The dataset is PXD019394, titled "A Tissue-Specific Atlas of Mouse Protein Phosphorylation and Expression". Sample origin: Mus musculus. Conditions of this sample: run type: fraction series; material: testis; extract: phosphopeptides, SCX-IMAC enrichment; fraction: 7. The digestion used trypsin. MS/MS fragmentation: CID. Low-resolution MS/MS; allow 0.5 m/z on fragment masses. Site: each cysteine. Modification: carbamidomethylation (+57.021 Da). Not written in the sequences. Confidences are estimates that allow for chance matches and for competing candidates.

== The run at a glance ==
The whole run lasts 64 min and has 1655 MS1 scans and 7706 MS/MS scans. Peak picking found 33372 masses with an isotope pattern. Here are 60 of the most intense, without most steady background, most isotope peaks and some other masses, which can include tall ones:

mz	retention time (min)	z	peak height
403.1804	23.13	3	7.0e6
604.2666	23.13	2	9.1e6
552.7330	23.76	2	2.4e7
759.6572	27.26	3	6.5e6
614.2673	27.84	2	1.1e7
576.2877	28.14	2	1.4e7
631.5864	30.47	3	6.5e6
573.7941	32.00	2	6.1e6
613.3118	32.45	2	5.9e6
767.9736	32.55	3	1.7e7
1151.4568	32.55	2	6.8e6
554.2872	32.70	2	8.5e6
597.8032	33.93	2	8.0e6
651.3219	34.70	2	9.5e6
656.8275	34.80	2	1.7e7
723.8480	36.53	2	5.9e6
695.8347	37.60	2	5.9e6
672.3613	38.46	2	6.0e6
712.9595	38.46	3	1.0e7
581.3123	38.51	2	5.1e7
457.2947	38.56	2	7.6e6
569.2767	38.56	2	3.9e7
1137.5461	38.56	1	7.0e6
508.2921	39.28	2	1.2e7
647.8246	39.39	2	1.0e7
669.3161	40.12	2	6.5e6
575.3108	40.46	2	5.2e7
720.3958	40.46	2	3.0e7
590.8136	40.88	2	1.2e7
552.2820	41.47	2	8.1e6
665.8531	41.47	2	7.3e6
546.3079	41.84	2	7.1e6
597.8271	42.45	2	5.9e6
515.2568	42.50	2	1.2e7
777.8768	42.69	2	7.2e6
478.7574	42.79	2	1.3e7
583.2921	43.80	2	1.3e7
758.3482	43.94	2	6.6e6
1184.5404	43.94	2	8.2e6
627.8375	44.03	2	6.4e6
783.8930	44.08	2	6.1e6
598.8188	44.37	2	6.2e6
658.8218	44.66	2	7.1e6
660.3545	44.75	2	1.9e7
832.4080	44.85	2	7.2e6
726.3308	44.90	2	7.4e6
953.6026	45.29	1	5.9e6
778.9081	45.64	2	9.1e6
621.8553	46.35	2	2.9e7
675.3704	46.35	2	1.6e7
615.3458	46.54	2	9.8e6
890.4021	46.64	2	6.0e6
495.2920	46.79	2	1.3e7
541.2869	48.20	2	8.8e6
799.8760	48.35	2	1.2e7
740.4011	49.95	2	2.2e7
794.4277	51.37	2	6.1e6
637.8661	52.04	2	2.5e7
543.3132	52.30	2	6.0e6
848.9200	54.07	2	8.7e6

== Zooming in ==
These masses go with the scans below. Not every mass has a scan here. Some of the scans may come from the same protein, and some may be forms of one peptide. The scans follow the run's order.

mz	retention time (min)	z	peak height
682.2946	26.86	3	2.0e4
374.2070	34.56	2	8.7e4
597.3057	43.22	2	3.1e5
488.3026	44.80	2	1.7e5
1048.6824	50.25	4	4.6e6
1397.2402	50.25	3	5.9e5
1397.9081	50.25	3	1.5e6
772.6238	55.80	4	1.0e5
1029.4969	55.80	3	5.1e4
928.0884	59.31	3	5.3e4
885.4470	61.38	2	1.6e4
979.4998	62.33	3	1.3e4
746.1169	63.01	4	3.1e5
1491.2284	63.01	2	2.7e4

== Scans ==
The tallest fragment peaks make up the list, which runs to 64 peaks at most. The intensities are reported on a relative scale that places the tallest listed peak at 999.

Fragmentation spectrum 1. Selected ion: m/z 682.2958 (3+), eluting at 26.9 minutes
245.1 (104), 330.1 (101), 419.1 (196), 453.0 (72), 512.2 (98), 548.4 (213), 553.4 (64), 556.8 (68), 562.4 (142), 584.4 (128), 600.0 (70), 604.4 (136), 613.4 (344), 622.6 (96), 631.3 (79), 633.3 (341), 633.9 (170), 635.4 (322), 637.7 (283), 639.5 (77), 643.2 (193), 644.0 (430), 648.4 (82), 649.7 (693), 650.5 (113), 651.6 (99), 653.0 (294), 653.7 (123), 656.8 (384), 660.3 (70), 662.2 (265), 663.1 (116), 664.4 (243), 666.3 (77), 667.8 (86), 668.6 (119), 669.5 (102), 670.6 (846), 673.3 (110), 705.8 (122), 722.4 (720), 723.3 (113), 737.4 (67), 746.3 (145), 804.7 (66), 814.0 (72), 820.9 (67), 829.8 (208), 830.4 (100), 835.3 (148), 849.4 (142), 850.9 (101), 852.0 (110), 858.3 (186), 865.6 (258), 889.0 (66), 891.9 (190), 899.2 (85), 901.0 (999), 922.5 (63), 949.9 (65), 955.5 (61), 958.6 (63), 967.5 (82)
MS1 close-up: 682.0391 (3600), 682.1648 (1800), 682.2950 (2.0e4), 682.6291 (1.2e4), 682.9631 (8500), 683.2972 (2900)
Annotation:
y4+ 419.1
y5+ 548.4
y6+ 635.4
y7+ 722.4
y8+ 835.3
y9+ 922.5
y12++ 633.9
y15++ 746.3
y16++ 829.8
y17++ 865.6
y19+++ 644.0
b2+ 245.1
b11++ 562.4
b13++ 662.2
b14++ 705.8
b16++ 814.0
b19++ 949.9
y15-H2O++ 737.4
y16-H2O++ 820.9
y18-H3PO4++ 852.0
b12-H3PO4++ 556.8
b13-H3PO4++ 613.4
b14-H3PO4++ 656.8
y18++ or b19-H3PO4++ 901.0
p-H3PO4+++ 649.7
y7+ isotope 723.3
Shortlist:
1) DEAAS(+79.97)PGAKDTSLSSEGNTK: secure, 99%
From: Transcription factor 20 (Tcf20, Q9EPQ8)

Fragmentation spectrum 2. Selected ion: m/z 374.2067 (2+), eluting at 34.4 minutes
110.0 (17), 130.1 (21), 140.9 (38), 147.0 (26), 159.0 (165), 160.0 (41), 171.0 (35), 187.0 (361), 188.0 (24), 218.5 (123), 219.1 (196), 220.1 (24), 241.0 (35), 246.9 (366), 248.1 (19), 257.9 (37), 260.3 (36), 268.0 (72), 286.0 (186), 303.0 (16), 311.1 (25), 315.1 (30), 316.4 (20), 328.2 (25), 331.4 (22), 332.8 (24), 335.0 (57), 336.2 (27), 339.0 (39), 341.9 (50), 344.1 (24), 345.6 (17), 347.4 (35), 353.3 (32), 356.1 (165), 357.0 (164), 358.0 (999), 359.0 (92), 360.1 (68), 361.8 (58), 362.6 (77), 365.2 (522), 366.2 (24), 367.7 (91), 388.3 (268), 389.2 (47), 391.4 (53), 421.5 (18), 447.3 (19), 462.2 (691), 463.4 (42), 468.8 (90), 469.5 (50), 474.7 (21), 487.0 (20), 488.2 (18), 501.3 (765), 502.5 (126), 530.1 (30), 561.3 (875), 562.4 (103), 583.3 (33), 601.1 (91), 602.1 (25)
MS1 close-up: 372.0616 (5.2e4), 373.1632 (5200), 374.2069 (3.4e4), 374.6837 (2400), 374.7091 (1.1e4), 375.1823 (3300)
Annotation:
y1+ 147.0
y2+ 260.3
y4+ 462.2
y5+ 561.3
b2+ 187.0
b3+ 286.0
b6+ 601.1
y1-NH3+ 130.1
b3-H2O+ 268.0
b6-H2O+ 583.3
a2+ 159.0
p-H2O++ 365.2
y4+ isotope 463.4
y5+ isotope 562.4
b6+ isotope 602.1
Shortlist:
1) DAVAMLK: secure, 98%
From: Lysine-specific demethylase 3A (Kdm3a, Q6PCM1)

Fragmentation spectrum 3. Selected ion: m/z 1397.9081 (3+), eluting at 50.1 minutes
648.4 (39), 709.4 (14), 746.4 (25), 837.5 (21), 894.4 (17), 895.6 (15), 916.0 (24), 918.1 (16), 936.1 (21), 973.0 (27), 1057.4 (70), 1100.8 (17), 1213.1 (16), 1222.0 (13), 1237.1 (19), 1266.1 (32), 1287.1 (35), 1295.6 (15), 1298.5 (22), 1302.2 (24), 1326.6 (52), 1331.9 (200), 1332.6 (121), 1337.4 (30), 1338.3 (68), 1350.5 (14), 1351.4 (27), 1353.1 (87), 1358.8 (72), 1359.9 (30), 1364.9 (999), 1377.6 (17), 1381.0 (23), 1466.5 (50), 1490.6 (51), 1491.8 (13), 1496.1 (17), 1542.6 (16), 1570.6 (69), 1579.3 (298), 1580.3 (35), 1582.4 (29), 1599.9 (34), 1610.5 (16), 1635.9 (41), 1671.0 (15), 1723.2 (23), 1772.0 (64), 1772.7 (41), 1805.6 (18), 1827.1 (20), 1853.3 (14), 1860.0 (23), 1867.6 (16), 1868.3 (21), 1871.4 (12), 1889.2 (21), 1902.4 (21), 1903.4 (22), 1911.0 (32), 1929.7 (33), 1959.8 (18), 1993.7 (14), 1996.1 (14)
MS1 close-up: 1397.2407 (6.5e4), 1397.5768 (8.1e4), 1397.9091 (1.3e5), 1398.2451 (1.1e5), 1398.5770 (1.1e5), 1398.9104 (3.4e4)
Annotation:
y5+ 648.4
y11+ 1332.6
y13+ 1490.6
y17++ 973.0
y26++ 1466.5
y28++ 1579.3
y29++ 1635.9
b32++ 1772.0
b26-H3PO4++ 1381.0
b30-H3PO4++ 1599.9
b32-H3PO4++ 1723.2
b35-H3PO4++ 1911.0
p-H3PO4+++ 1364.9
Shortlist:
1) AQSAS(+79.97)VES(+79.97)IPEVLEECTSPADHSDSASVHDMDYVNPR isolated at M+2: favoured, 65%
2) AQS(+79.97)ASVES(+79.97)IPEVLEECTSPADHSDSASVHDMDYVNPR isolated at M+2: outside chance, 10%
3) AQS(+79.97)AS(+79.97)VESIPEVLEECTSPADHSDSASVHDMDYVNPR isolated at M+2: outside chance, 10%
The doubt is over which residue is modified.
From: Golgi-specific brefeldin A-resistance guanine nucleotide exchange factor 1 (Gbf1, Q6DFZ1)

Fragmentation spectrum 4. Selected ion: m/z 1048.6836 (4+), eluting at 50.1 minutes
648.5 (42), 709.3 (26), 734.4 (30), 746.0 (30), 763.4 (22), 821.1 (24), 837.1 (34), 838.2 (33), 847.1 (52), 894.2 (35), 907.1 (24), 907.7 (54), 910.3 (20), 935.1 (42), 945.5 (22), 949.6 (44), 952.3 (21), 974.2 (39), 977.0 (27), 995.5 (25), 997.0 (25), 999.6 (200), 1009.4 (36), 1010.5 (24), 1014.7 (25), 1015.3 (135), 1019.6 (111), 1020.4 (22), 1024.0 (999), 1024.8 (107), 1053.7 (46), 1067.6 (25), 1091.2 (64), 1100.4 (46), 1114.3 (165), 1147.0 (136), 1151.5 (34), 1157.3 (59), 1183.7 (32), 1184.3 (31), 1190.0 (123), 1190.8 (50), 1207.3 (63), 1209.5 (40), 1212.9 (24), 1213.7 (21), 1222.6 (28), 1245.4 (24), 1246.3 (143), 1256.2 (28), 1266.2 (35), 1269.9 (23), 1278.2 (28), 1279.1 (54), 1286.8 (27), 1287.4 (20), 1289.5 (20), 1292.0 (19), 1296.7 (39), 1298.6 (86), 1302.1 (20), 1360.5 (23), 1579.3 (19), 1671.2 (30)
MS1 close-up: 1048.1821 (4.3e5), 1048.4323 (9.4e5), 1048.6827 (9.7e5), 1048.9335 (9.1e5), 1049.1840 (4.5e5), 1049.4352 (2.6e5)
Annotation:
y5+ 648.5
y6+ 763.4
y8+ 1009.4
y18-H2O++ 999.6
y32-H2O+++ 1190.0
y35-H3PO4+++ 1298.6
b9-H2O+ 1015.3
p-H3PO4++++ 1024.0
y8+ isotope 1010.5
Shortlist:
1) AQS(+79.97)AS(+79.97)VESIPEVLEECTSPADHSDSASVHDMDYVNPR isolated at M+2: outside chance, 25%
2) AQSAS(+79.97)VES(+79.97)IPEVLEECTSPADHSDSASVHDMDYVNPR isolated at M+2: outside chance, 10%
3) AQS(+79.97)ASVES(+79.97)IPEVLEECTSPADHSDSASVHDMDYVNPR isolated at M+2: outside chance, 10%
4) AQSAS(+79.97)VESIPEVLEECTS(+79.97)PADHSDSASVHDMDYVNPR isolated at M+2: outside chance, 5%
The doubt is over which residue is modified.
From: Golgi-specific brefeldin A-resistance guanine nucleotide exchange factor 1 (Gbf1, Q6DFZ1), if the peptide is right

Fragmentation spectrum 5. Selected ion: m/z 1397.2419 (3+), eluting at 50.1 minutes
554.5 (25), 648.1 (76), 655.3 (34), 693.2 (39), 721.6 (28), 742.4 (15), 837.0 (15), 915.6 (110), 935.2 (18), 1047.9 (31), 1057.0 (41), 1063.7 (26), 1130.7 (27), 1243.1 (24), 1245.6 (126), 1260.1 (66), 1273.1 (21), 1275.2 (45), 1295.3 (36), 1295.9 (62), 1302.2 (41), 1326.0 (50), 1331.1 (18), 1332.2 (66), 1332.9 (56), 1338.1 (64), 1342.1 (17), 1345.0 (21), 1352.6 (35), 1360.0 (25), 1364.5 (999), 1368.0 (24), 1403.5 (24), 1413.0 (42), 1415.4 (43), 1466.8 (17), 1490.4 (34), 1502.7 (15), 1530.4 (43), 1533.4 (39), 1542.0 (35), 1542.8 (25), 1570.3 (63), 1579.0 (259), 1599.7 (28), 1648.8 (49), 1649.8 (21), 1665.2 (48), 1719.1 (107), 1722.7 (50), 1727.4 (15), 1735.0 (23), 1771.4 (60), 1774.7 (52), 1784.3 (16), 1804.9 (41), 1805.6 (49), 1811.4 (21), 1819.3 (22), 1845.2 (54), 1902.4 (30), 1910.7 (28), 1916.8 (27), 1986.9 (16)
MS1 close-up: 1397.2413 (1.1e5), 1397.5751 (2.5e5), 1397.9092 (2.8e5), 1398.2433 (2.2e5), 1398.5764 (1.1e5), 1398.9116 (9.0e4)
Annotation:
y5+ 648.1
y10+ 1245.6
y12+ 1403.5
y16++ 915.6
y19++ 1057.0
y24++ 1360.0
y28++ 1579.0
y30++ 1719.1
y33++ 1916.8
b30++ 1648.8
b7-H3PO4+ 655.3
b9-H3PO4+ 935.2
b14-H3PO4+ 1502.7
b25-H3PO4++ 1345.0
b29-H3PO4++ 1542.0
b30-H3PO4++ 1599.7
b31-H3PO4++ 1665.2
b32-H3PO4++ 1722.7
b35-H3PO4++ 1910.7
p-H3PO4+++ 1364.5
Shortlist:
1) AQSAS(+79.97)VES(+79.97)IPEVLEECTSPADHSDSASVHDMDYVNPR: uncertain, 60%
2) AQS(+79.97)ASVES(+79.97)IPEVLEECTSPADHSDSASVHDMDYVNPR: outside chance, 30%
The doubt is over which residue is modified.
From: Golgi-specific brefeldin A-resistance guanine nucleotide exchange factor 1 (Gbf1, Q6DFZ1)

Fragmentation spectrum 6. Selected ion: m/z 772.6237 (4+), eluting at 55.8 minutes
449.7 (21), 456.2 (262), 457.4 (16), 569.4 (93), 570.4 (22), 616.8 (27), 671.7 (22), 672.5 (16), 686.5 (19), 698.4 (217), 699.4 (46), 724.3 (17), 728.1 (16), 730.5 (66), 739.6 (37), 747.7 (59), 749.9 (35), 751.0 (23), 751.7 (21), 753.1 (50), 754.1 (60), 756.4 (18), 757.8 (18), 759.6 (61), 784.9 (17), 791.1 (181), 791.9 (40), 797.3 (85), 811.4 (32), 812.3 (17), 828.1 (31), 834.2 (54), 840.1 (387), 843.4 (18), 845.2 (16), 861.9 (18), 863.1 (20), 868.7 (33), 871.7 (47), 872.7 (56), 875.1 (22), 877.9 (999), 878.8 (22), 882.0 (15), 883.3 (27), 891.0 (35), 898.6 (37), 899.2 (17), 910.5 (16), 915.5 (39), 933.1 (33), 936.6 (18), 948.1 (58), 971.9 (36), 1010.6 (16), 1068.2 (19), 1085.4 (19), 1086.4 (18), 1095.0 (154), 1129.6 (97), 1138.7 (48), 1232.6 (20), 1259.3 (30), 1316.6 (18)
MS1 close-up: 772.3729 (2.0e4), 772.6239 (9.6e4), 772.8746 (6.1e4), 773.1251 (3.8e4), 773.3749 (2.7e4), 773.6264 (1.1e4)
Annotation:
y4+ 456.2
y5+ 569.4
y6+ 698.4
y8+ 898.6
b17++ 868.7
b22++ 1095.0
b23++ 1138.7
b24+++ 797.3
b25+++ 840.1
b23-H2O++ 1129.6
b24-H2O+++ 791.1
b26+++ or b27-H3PO4+++ 877.9
y4+ isotope 457.4
y5+ isotope 570.4
y6+ isotope 699.4
Shortlist:
1) S(+79.97)SGGGAATTPRHS(+79.97)PTLPEPGGLSLELPLAR isolated at M+1: outside chance, 35%
2) SS(+79.97)GGGAATTPRHS(+79.97)PTLPEPGGLSLELPLAR isolated at M+1: outside chance, 15%
3) S(+79.97)SGGGAATTPRHSPT(+79.97)LPEPGGLSLELPLAR isolated at M+1: outside chance, 10%
The doubt is over which residue is modified.
From: RNA-binding protein MEX3D (Mex3d, Q3UE17), if the peptide is right

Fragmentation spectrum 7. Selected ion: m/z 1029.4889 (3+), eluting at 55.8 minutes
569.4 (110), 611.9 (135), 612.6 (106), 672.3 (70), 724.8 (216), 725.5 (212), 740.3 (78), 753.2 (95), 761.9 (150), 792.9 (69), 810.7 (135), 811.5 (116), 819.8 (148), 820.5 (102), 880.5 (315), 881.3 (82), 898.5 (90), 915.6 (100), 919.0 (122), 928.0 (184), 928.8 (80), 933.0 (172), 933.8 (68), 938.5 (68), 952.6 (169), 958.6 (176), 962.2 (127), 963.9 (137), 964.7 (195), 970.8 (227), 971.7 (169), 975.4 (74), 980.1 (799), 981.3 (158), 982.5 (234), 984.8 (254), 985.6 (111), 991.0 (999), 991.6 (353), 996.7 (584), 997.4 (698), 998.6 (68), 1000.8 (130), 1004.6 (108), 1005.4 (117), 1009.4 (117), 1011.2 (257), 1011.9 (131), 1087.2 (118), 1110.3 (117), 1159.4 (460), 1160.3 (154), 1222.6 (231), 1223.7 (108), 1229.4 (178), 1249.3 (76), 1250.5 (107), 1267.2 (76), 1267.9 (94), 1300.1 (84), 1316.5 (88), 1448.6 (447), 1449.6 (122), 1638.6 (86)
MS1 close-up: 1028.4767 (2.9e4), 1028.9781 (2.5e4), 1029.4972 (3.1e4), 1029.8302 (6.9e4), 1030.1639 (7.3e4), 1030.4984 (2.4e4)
Annotation:
y5+ 569.4
y7+ 811.5
y8+ 898.5
y12+ 1222.6
y12++ 611.9
y14+ 1448.6
y17++ 880.5
y18++ 963.9
y21++ 1159.4
y22++ 1249.3
y23++ 1300.1
y27+++ 952.6
b16+ 1638.6
b16++ 819.8
b18++ 933.0
b26++ 1316.5
y21-H3PO4+++ 740.3
b9-H3PO4+ 672.3
b13-H3PO4+ 1229.4
b16-H2O++ 810.7
b25-H2O++ 1250.5
b26-H3PO4++ 1267.2
y20++ or y21-H3PO4++ 1110.3
p-H3PO4+++ 996.7
y12+ isotope 1223.7
y14+ isotope 1449.6
Shortlist:
1) SSGGGAATT(+79.97)PRHS(+79.97)PTLPEPGGLSLELPLAR: uncertain, 45%
2) S(+79.97)SGGGAATTPRHS(+79.97)PTLPEPGGLSLELPLAR: outside chance, 20%
3) SS(+79.97)GGGAATTPRHS(+79.97)PTLPEPGGLSLELPLAR: outside chance, 10%
4) SSGGGAAT(+79.97)TPRHS(+79.97)PTLPEPGGLSLELPLAR: outside chance, 10%
The doubt is over which residue is modified.
From: RNA-binding protein MEX3D (Mex3d, Q3UE17)

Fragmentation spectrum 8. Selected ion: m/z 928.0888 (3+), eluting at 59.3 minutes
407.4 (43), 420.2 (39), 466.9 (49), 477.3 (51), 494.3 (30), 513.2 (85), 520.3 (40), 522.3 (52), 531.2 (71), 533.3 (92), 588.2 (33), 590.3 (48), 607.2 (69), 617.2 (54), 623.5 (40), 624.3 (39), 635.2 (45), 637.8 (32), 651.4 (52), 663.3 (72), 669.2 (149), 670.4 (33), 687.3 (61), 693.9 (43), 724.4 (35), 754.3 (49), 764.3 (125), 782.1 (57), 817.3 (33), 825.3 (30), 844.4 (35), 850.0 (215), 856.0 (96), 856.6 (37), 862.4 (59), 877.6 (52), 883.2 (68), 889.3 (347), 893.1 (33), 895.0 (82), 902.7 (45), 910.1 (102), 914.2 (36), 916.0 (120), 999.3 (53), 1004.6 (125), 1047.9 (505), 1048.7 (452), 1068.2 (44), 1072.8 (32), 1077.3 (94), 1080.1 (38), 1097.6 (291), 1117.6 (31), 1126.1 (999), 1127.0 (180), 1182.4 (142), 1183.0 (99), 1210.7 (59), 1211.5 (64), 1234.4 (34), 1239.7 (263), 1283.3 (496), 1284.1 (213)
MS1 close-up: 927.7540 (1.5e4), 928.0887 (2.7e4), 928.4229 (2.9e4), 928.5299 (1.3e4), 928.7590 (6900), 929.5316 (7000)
Annotation:
y5+ 663.3
y15++ 889.3
y18++ 1047.9
y19++ 1097.6
y20++ 1126.1
y21++ 1182.4
y23++ 1239.7
y24++ 1283.3
y24+++ 856.0
b6+ 531.2
b8+ 687.3
y7-H2O+ 817.3
y20-H3PO4++ 1077.3
b6-H2O+ 513.2
b8-H2O+ 669.2
y17++ or b11+ 1004.6
p-H3PO4+++ 895.0
Shortlist:
1) SESGGLGVSMVEYVLSSS(+79.97)PGDSCLRK isolated at M+1: uncertain, 55%
2) SESGGLGVSMVEYVLSS(+79.97)SPGDSCLRK isolated at M+1: outside chance, 15%
3) SESGGLGVSMVEYVLS(+79.97)SSPGDSCLRK isolated at M+1: outside chance, 15%
The doubt is over which residue is modified.
From: Pumilio homolog 1 (Pum1, Q80U78)

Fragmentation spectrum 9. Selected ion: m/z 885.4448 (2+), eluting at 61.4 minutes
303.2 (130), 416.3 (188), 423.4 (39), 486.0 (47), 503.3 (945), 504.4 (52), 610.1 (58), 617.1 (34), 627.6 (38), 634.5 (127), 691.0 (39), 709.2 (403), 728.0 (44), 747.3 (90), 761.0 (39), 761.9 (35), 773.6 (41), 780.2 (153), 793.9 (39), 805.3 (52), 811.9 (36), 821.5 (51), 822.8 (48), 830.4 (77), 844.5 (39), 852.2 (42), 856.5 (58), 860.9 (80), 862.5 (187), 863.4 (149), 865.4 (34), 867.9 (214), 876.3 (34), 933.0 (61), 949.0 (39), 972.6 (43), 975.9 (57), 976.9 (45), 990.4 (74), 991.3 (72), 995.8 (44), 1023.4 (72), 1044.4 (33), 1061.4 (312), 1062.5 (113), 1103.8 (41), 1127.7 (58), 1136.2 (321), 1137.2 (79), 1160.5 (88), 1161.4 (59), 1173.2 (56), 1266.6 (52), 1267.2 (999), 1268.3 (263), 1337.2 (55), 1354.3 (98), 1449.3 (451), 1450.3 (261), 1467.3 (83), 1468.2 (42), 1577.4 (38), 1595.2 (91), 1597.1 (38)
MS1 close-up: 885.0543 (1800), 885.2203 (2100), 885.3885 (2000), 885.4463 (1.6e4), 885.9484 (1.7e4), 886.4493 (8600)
Annotation:
y2+ 303.2
y3+ 416.3
y4+ 503.3
y5+ 634.5
y6+ 747.3
y7+ 862.5
y8+ 990.4
y9+ 1061.4
y10+ 1160.5
y13++ 773.6
b5+ 610.1
b6+ 709.2
b7+ 780.2
b9+ 1023.4
b10+ 1136.2
b11+ 1267.2
b12+ 1354.3
y5-NH3+ 617.1
y9-NH3+ 1044.4
p-H2O++ 876.3
y4+ isotope 504.4
y9+ isotope 1062.5
b10+ isotope 1137.2
y10+ isotope 1161.4
b11+ isotope 1268.3
Shortlist:
1) (-17.03)-QLQEQVAQDLMSLQR: secure, 99%
From: Nesprin-2 (Syne2, Q6ZWQ0)

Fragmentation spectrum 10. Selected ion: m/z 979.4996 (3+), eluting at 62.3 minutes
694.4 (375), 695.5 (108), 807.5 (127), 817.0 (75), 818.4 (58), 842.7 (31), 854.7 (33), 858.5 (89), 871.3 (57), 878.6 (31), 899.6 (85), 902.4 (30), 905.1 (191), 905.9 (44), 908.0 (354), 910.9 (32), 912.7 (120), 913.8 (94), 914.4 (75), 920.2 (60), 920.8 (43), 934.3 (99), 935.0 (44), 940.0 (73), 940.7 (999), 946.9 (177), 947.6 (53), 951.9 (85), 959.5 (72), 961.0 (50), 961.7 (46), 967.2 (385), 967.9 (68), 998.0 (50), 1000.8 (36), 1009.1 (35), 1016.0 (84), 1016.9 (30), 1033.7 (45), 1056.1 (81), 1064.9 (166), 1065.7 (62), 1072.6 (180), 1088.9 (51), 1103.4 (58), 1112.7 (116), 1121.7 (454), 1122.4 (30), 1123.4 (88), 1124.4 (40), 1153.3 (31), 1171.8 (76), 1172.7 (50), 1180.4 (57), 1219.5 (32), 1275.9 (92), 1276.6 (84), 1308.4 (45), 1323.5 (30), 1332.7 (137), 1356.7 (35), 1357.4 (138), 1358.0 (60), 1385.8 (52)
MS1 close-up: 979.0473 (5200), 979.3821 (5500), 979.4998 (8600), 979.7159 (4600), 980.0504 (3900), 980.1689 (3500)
Annotation:
y6+ 694.4
y7+ 807.5
y9+ 1033.7
y18++ 940.7
b18++ 951.9
b20++ 1064.9
b21++ 1121.7
y22-H3PO4++ 1153.3
b19-H3PO4++ 959.5
b20-H3PO4++ 1016.0
b20-H2O++ 1056.1
b21-H3PO4++ 1072.6
b21-H2O++ 1112.7
b25++ or b26-H3PO4++ 1332.7
p-H3PO4+++ 946.9
y6+ isotope 695.5
Shortlist:
1) SDSRSES(+79.97)PEPGYVVTSSGLLLPVLLPR isolated at M+1: uncertain, 60%
2) SDSRS(+79.97)ESPEPGYVVTSSGLLLPVLLPR isolated at M+1: outside chance, 10%
3) SDS(+79.97)RSESPEPGYVVTSSGLLLPVLLPR isolated at M+1: outside chance, 10%
4) S(+79.97)DSRSESPEPGYVVTSSGLLLPVLLPR isolated at M+1: outside chance, 5%
The doubt is over which residue is modified.
From: Alsin (Als2, Q920R0)

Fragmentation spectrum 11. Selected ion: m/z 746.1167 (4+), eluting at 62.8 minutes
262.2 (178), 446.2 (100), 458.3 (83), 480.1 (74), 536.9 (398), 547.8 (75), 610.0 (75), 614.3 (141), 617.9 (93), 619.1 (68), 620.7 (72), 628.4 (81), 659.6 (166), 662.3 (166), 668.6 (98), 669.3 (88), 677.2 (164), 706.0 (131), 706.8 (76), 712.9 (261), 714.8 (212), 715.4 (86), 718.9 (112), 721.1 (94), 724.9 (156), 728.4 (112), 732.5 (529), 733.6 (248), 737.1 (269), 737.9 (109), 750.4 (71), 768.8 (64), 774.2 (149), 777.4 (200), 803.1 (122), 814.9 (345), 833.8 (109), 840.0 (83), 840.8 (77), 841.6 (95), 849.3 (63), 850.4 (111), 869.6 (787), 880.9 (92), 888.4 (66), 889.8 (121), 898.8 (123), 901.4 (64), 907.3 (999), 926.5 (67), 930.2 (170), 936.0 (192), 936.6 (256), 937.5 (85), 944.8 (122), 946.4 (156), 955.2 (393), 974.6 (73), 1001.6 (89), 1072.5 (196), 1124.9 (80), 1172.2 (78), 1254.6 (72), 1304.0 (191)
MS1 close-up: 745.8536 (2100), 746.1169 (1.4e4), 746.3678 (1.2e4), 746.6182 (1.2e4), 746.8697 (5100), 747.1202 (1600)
Annotation:
y2+ 262.2
y4+ 446.2
y6+ 662.3
y10+ 1072.5
y10++ 536.9
y15++ 814.9
y17++ 901.4
y18++ 944.8
b7+ 849.3
b10++ 547.8
b15++ 777.4
b17++ 898.8
b21++ 1124.9
b25++ 1304.0
b13-H3PO4++ 628.4
b14-H2O++ 724.9
b15-H3PO4++ 728.4
b18-H2O++ 946.4
a12+ 1254.6
b16++ or y16-H2O++ 841.6
b19-H3PO4++ or b18++ 955.2
Shortlist:
1) TRS(+79.97)PDVISSASTALSQDIPEIASEALSR: favoured, 80%
2) TRSPDVIS(+79.97)SASTALSQDIPEIASEALSR: outside chance, 5%
3) T(+79.97)RSPDVISSASTALSQDIPEIASEALSR: outside chance, 5%
The doubt is over which residue is modified.
From: Enhancer of mRNA-decapping protein 4 (Edc4, Q3UJB9)

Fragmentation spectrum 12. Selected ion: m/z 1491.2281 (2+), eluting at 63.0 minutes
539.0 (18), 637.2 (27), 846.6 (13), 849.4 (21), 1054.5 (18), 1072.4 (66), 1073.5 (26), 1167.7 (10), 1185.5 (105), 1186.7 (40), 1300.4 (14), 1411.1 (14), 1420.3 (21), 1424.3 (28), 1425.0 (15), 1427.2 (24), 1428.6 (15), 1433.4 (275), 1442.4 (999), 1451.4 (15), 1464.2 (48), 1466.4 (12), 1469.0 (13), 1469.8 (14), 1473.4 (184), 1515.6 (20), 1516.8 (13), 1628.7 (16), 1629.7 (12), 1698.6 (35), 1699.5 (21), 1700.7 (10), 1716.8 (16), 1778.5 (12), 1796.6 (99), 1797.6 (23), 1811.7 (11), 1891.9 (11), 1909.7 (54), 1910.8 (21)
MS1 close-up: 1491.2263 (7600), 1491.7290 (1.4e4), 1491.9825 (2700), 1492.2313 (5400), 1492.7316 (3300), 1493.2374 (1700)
Annotation:
y10+ 1072.4
y11+ 1185.5
y14+ 1515.6
b5+ 637.2
b7+ 849.4
b17+ 1796.6
b18+ 1909.7
b5-H3PO4+ 539.0
b17-H3PO4+ 1698.6
b18-H3PO4+ 1811.7
p-H3PO4++ 1442.4
y10+ isotope 1073.5
y11+ isotope 1186.7
y14+ isotope 1516.8
b17-H3PO4+ isotope 1699.5
b17+ isotope 1797.6
b18+ isotope 1910.8
Shortlist:
1) TRS(+79.97)PDVISSASTALSQDIPEIASEALSR: favoured, 80%
2) T(+79.97)RSPDVISSASTALSQDIPEIASEALSR: outside chance, 5%
The doubt is over which residue is modified.
From: Enhancer of mRNA-decapping protein 4 (Edc4, Q3UJB9)

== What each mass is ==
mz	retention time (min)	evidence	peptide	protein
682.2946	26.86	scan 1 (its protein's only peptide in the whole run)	DEAAS(+79.97)PGAKDTSLSSEGNTK	Tcf20 (rests on one peptide)
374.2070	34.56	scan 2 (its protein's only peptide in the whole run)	DAVAMLK	Kdm3a (rests on one peptide)
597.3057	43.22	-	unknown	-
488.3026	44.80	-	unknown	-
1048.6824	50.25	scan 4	AQS(+79.97)AS(+79.97)VESIPEVLEECTSPADHSDSASVHDMDYVNPR isolated at M+2 (only a guess)	Gbf1, if the peptide is right
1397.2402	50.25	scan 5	AQSAS(+79.97)VES(+79.97)IPEVLEECTSPADHSDSASVHDMDYVNPR (site uncertain)	Gbf1
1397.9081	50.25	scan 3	AQSAS(+79.97)VES(+79.97)IPEVLEECTSPADHSDSASVHDMDYVNPR isolated at M+2 (site uncertain)	Gbf1
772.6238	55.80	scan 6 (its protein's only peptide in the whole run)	S(+79.97)SGGGAATTPRHS(+79.97)PTLPEPGGLSLELPLAR isolated at M+1 (only a guess)	Mex3d, if the peptide is right (rests on one peptide)
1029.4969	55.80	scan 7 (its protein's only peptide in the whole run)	SSGGGAATT(+79.97)PRHS(+79.97)PTLPEPGGLSLELPLAR (site uncertain)	Mex3d (rests on one peptide)
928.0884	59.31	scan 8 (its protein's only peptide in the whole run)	SESGGLGVSMVEYVLSSS(+79.97)PGDSCLRK isolated at M+1 (site uncertain)	Pum1 (rests on one peptide)
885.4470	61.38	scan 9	(-17.03)-QLQEQVAQDLMSLQR	Syne2
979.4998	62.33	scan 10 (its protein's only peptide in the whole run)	SDSRSES(+79.97)PEPGYVVTSSGLLLPVLLPR isolated at M+1 (site uncertain)	Als2 (rests on one peptide)
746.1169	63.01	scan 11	TRS(+79.97)PDVISSASTALSQDIPEIASEALSR (site uncertain)	Edc4
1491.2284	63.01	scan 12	TRS(+79.97)PDVISSASTALSQDIPEIASEALSR (site uncertain)	Edc4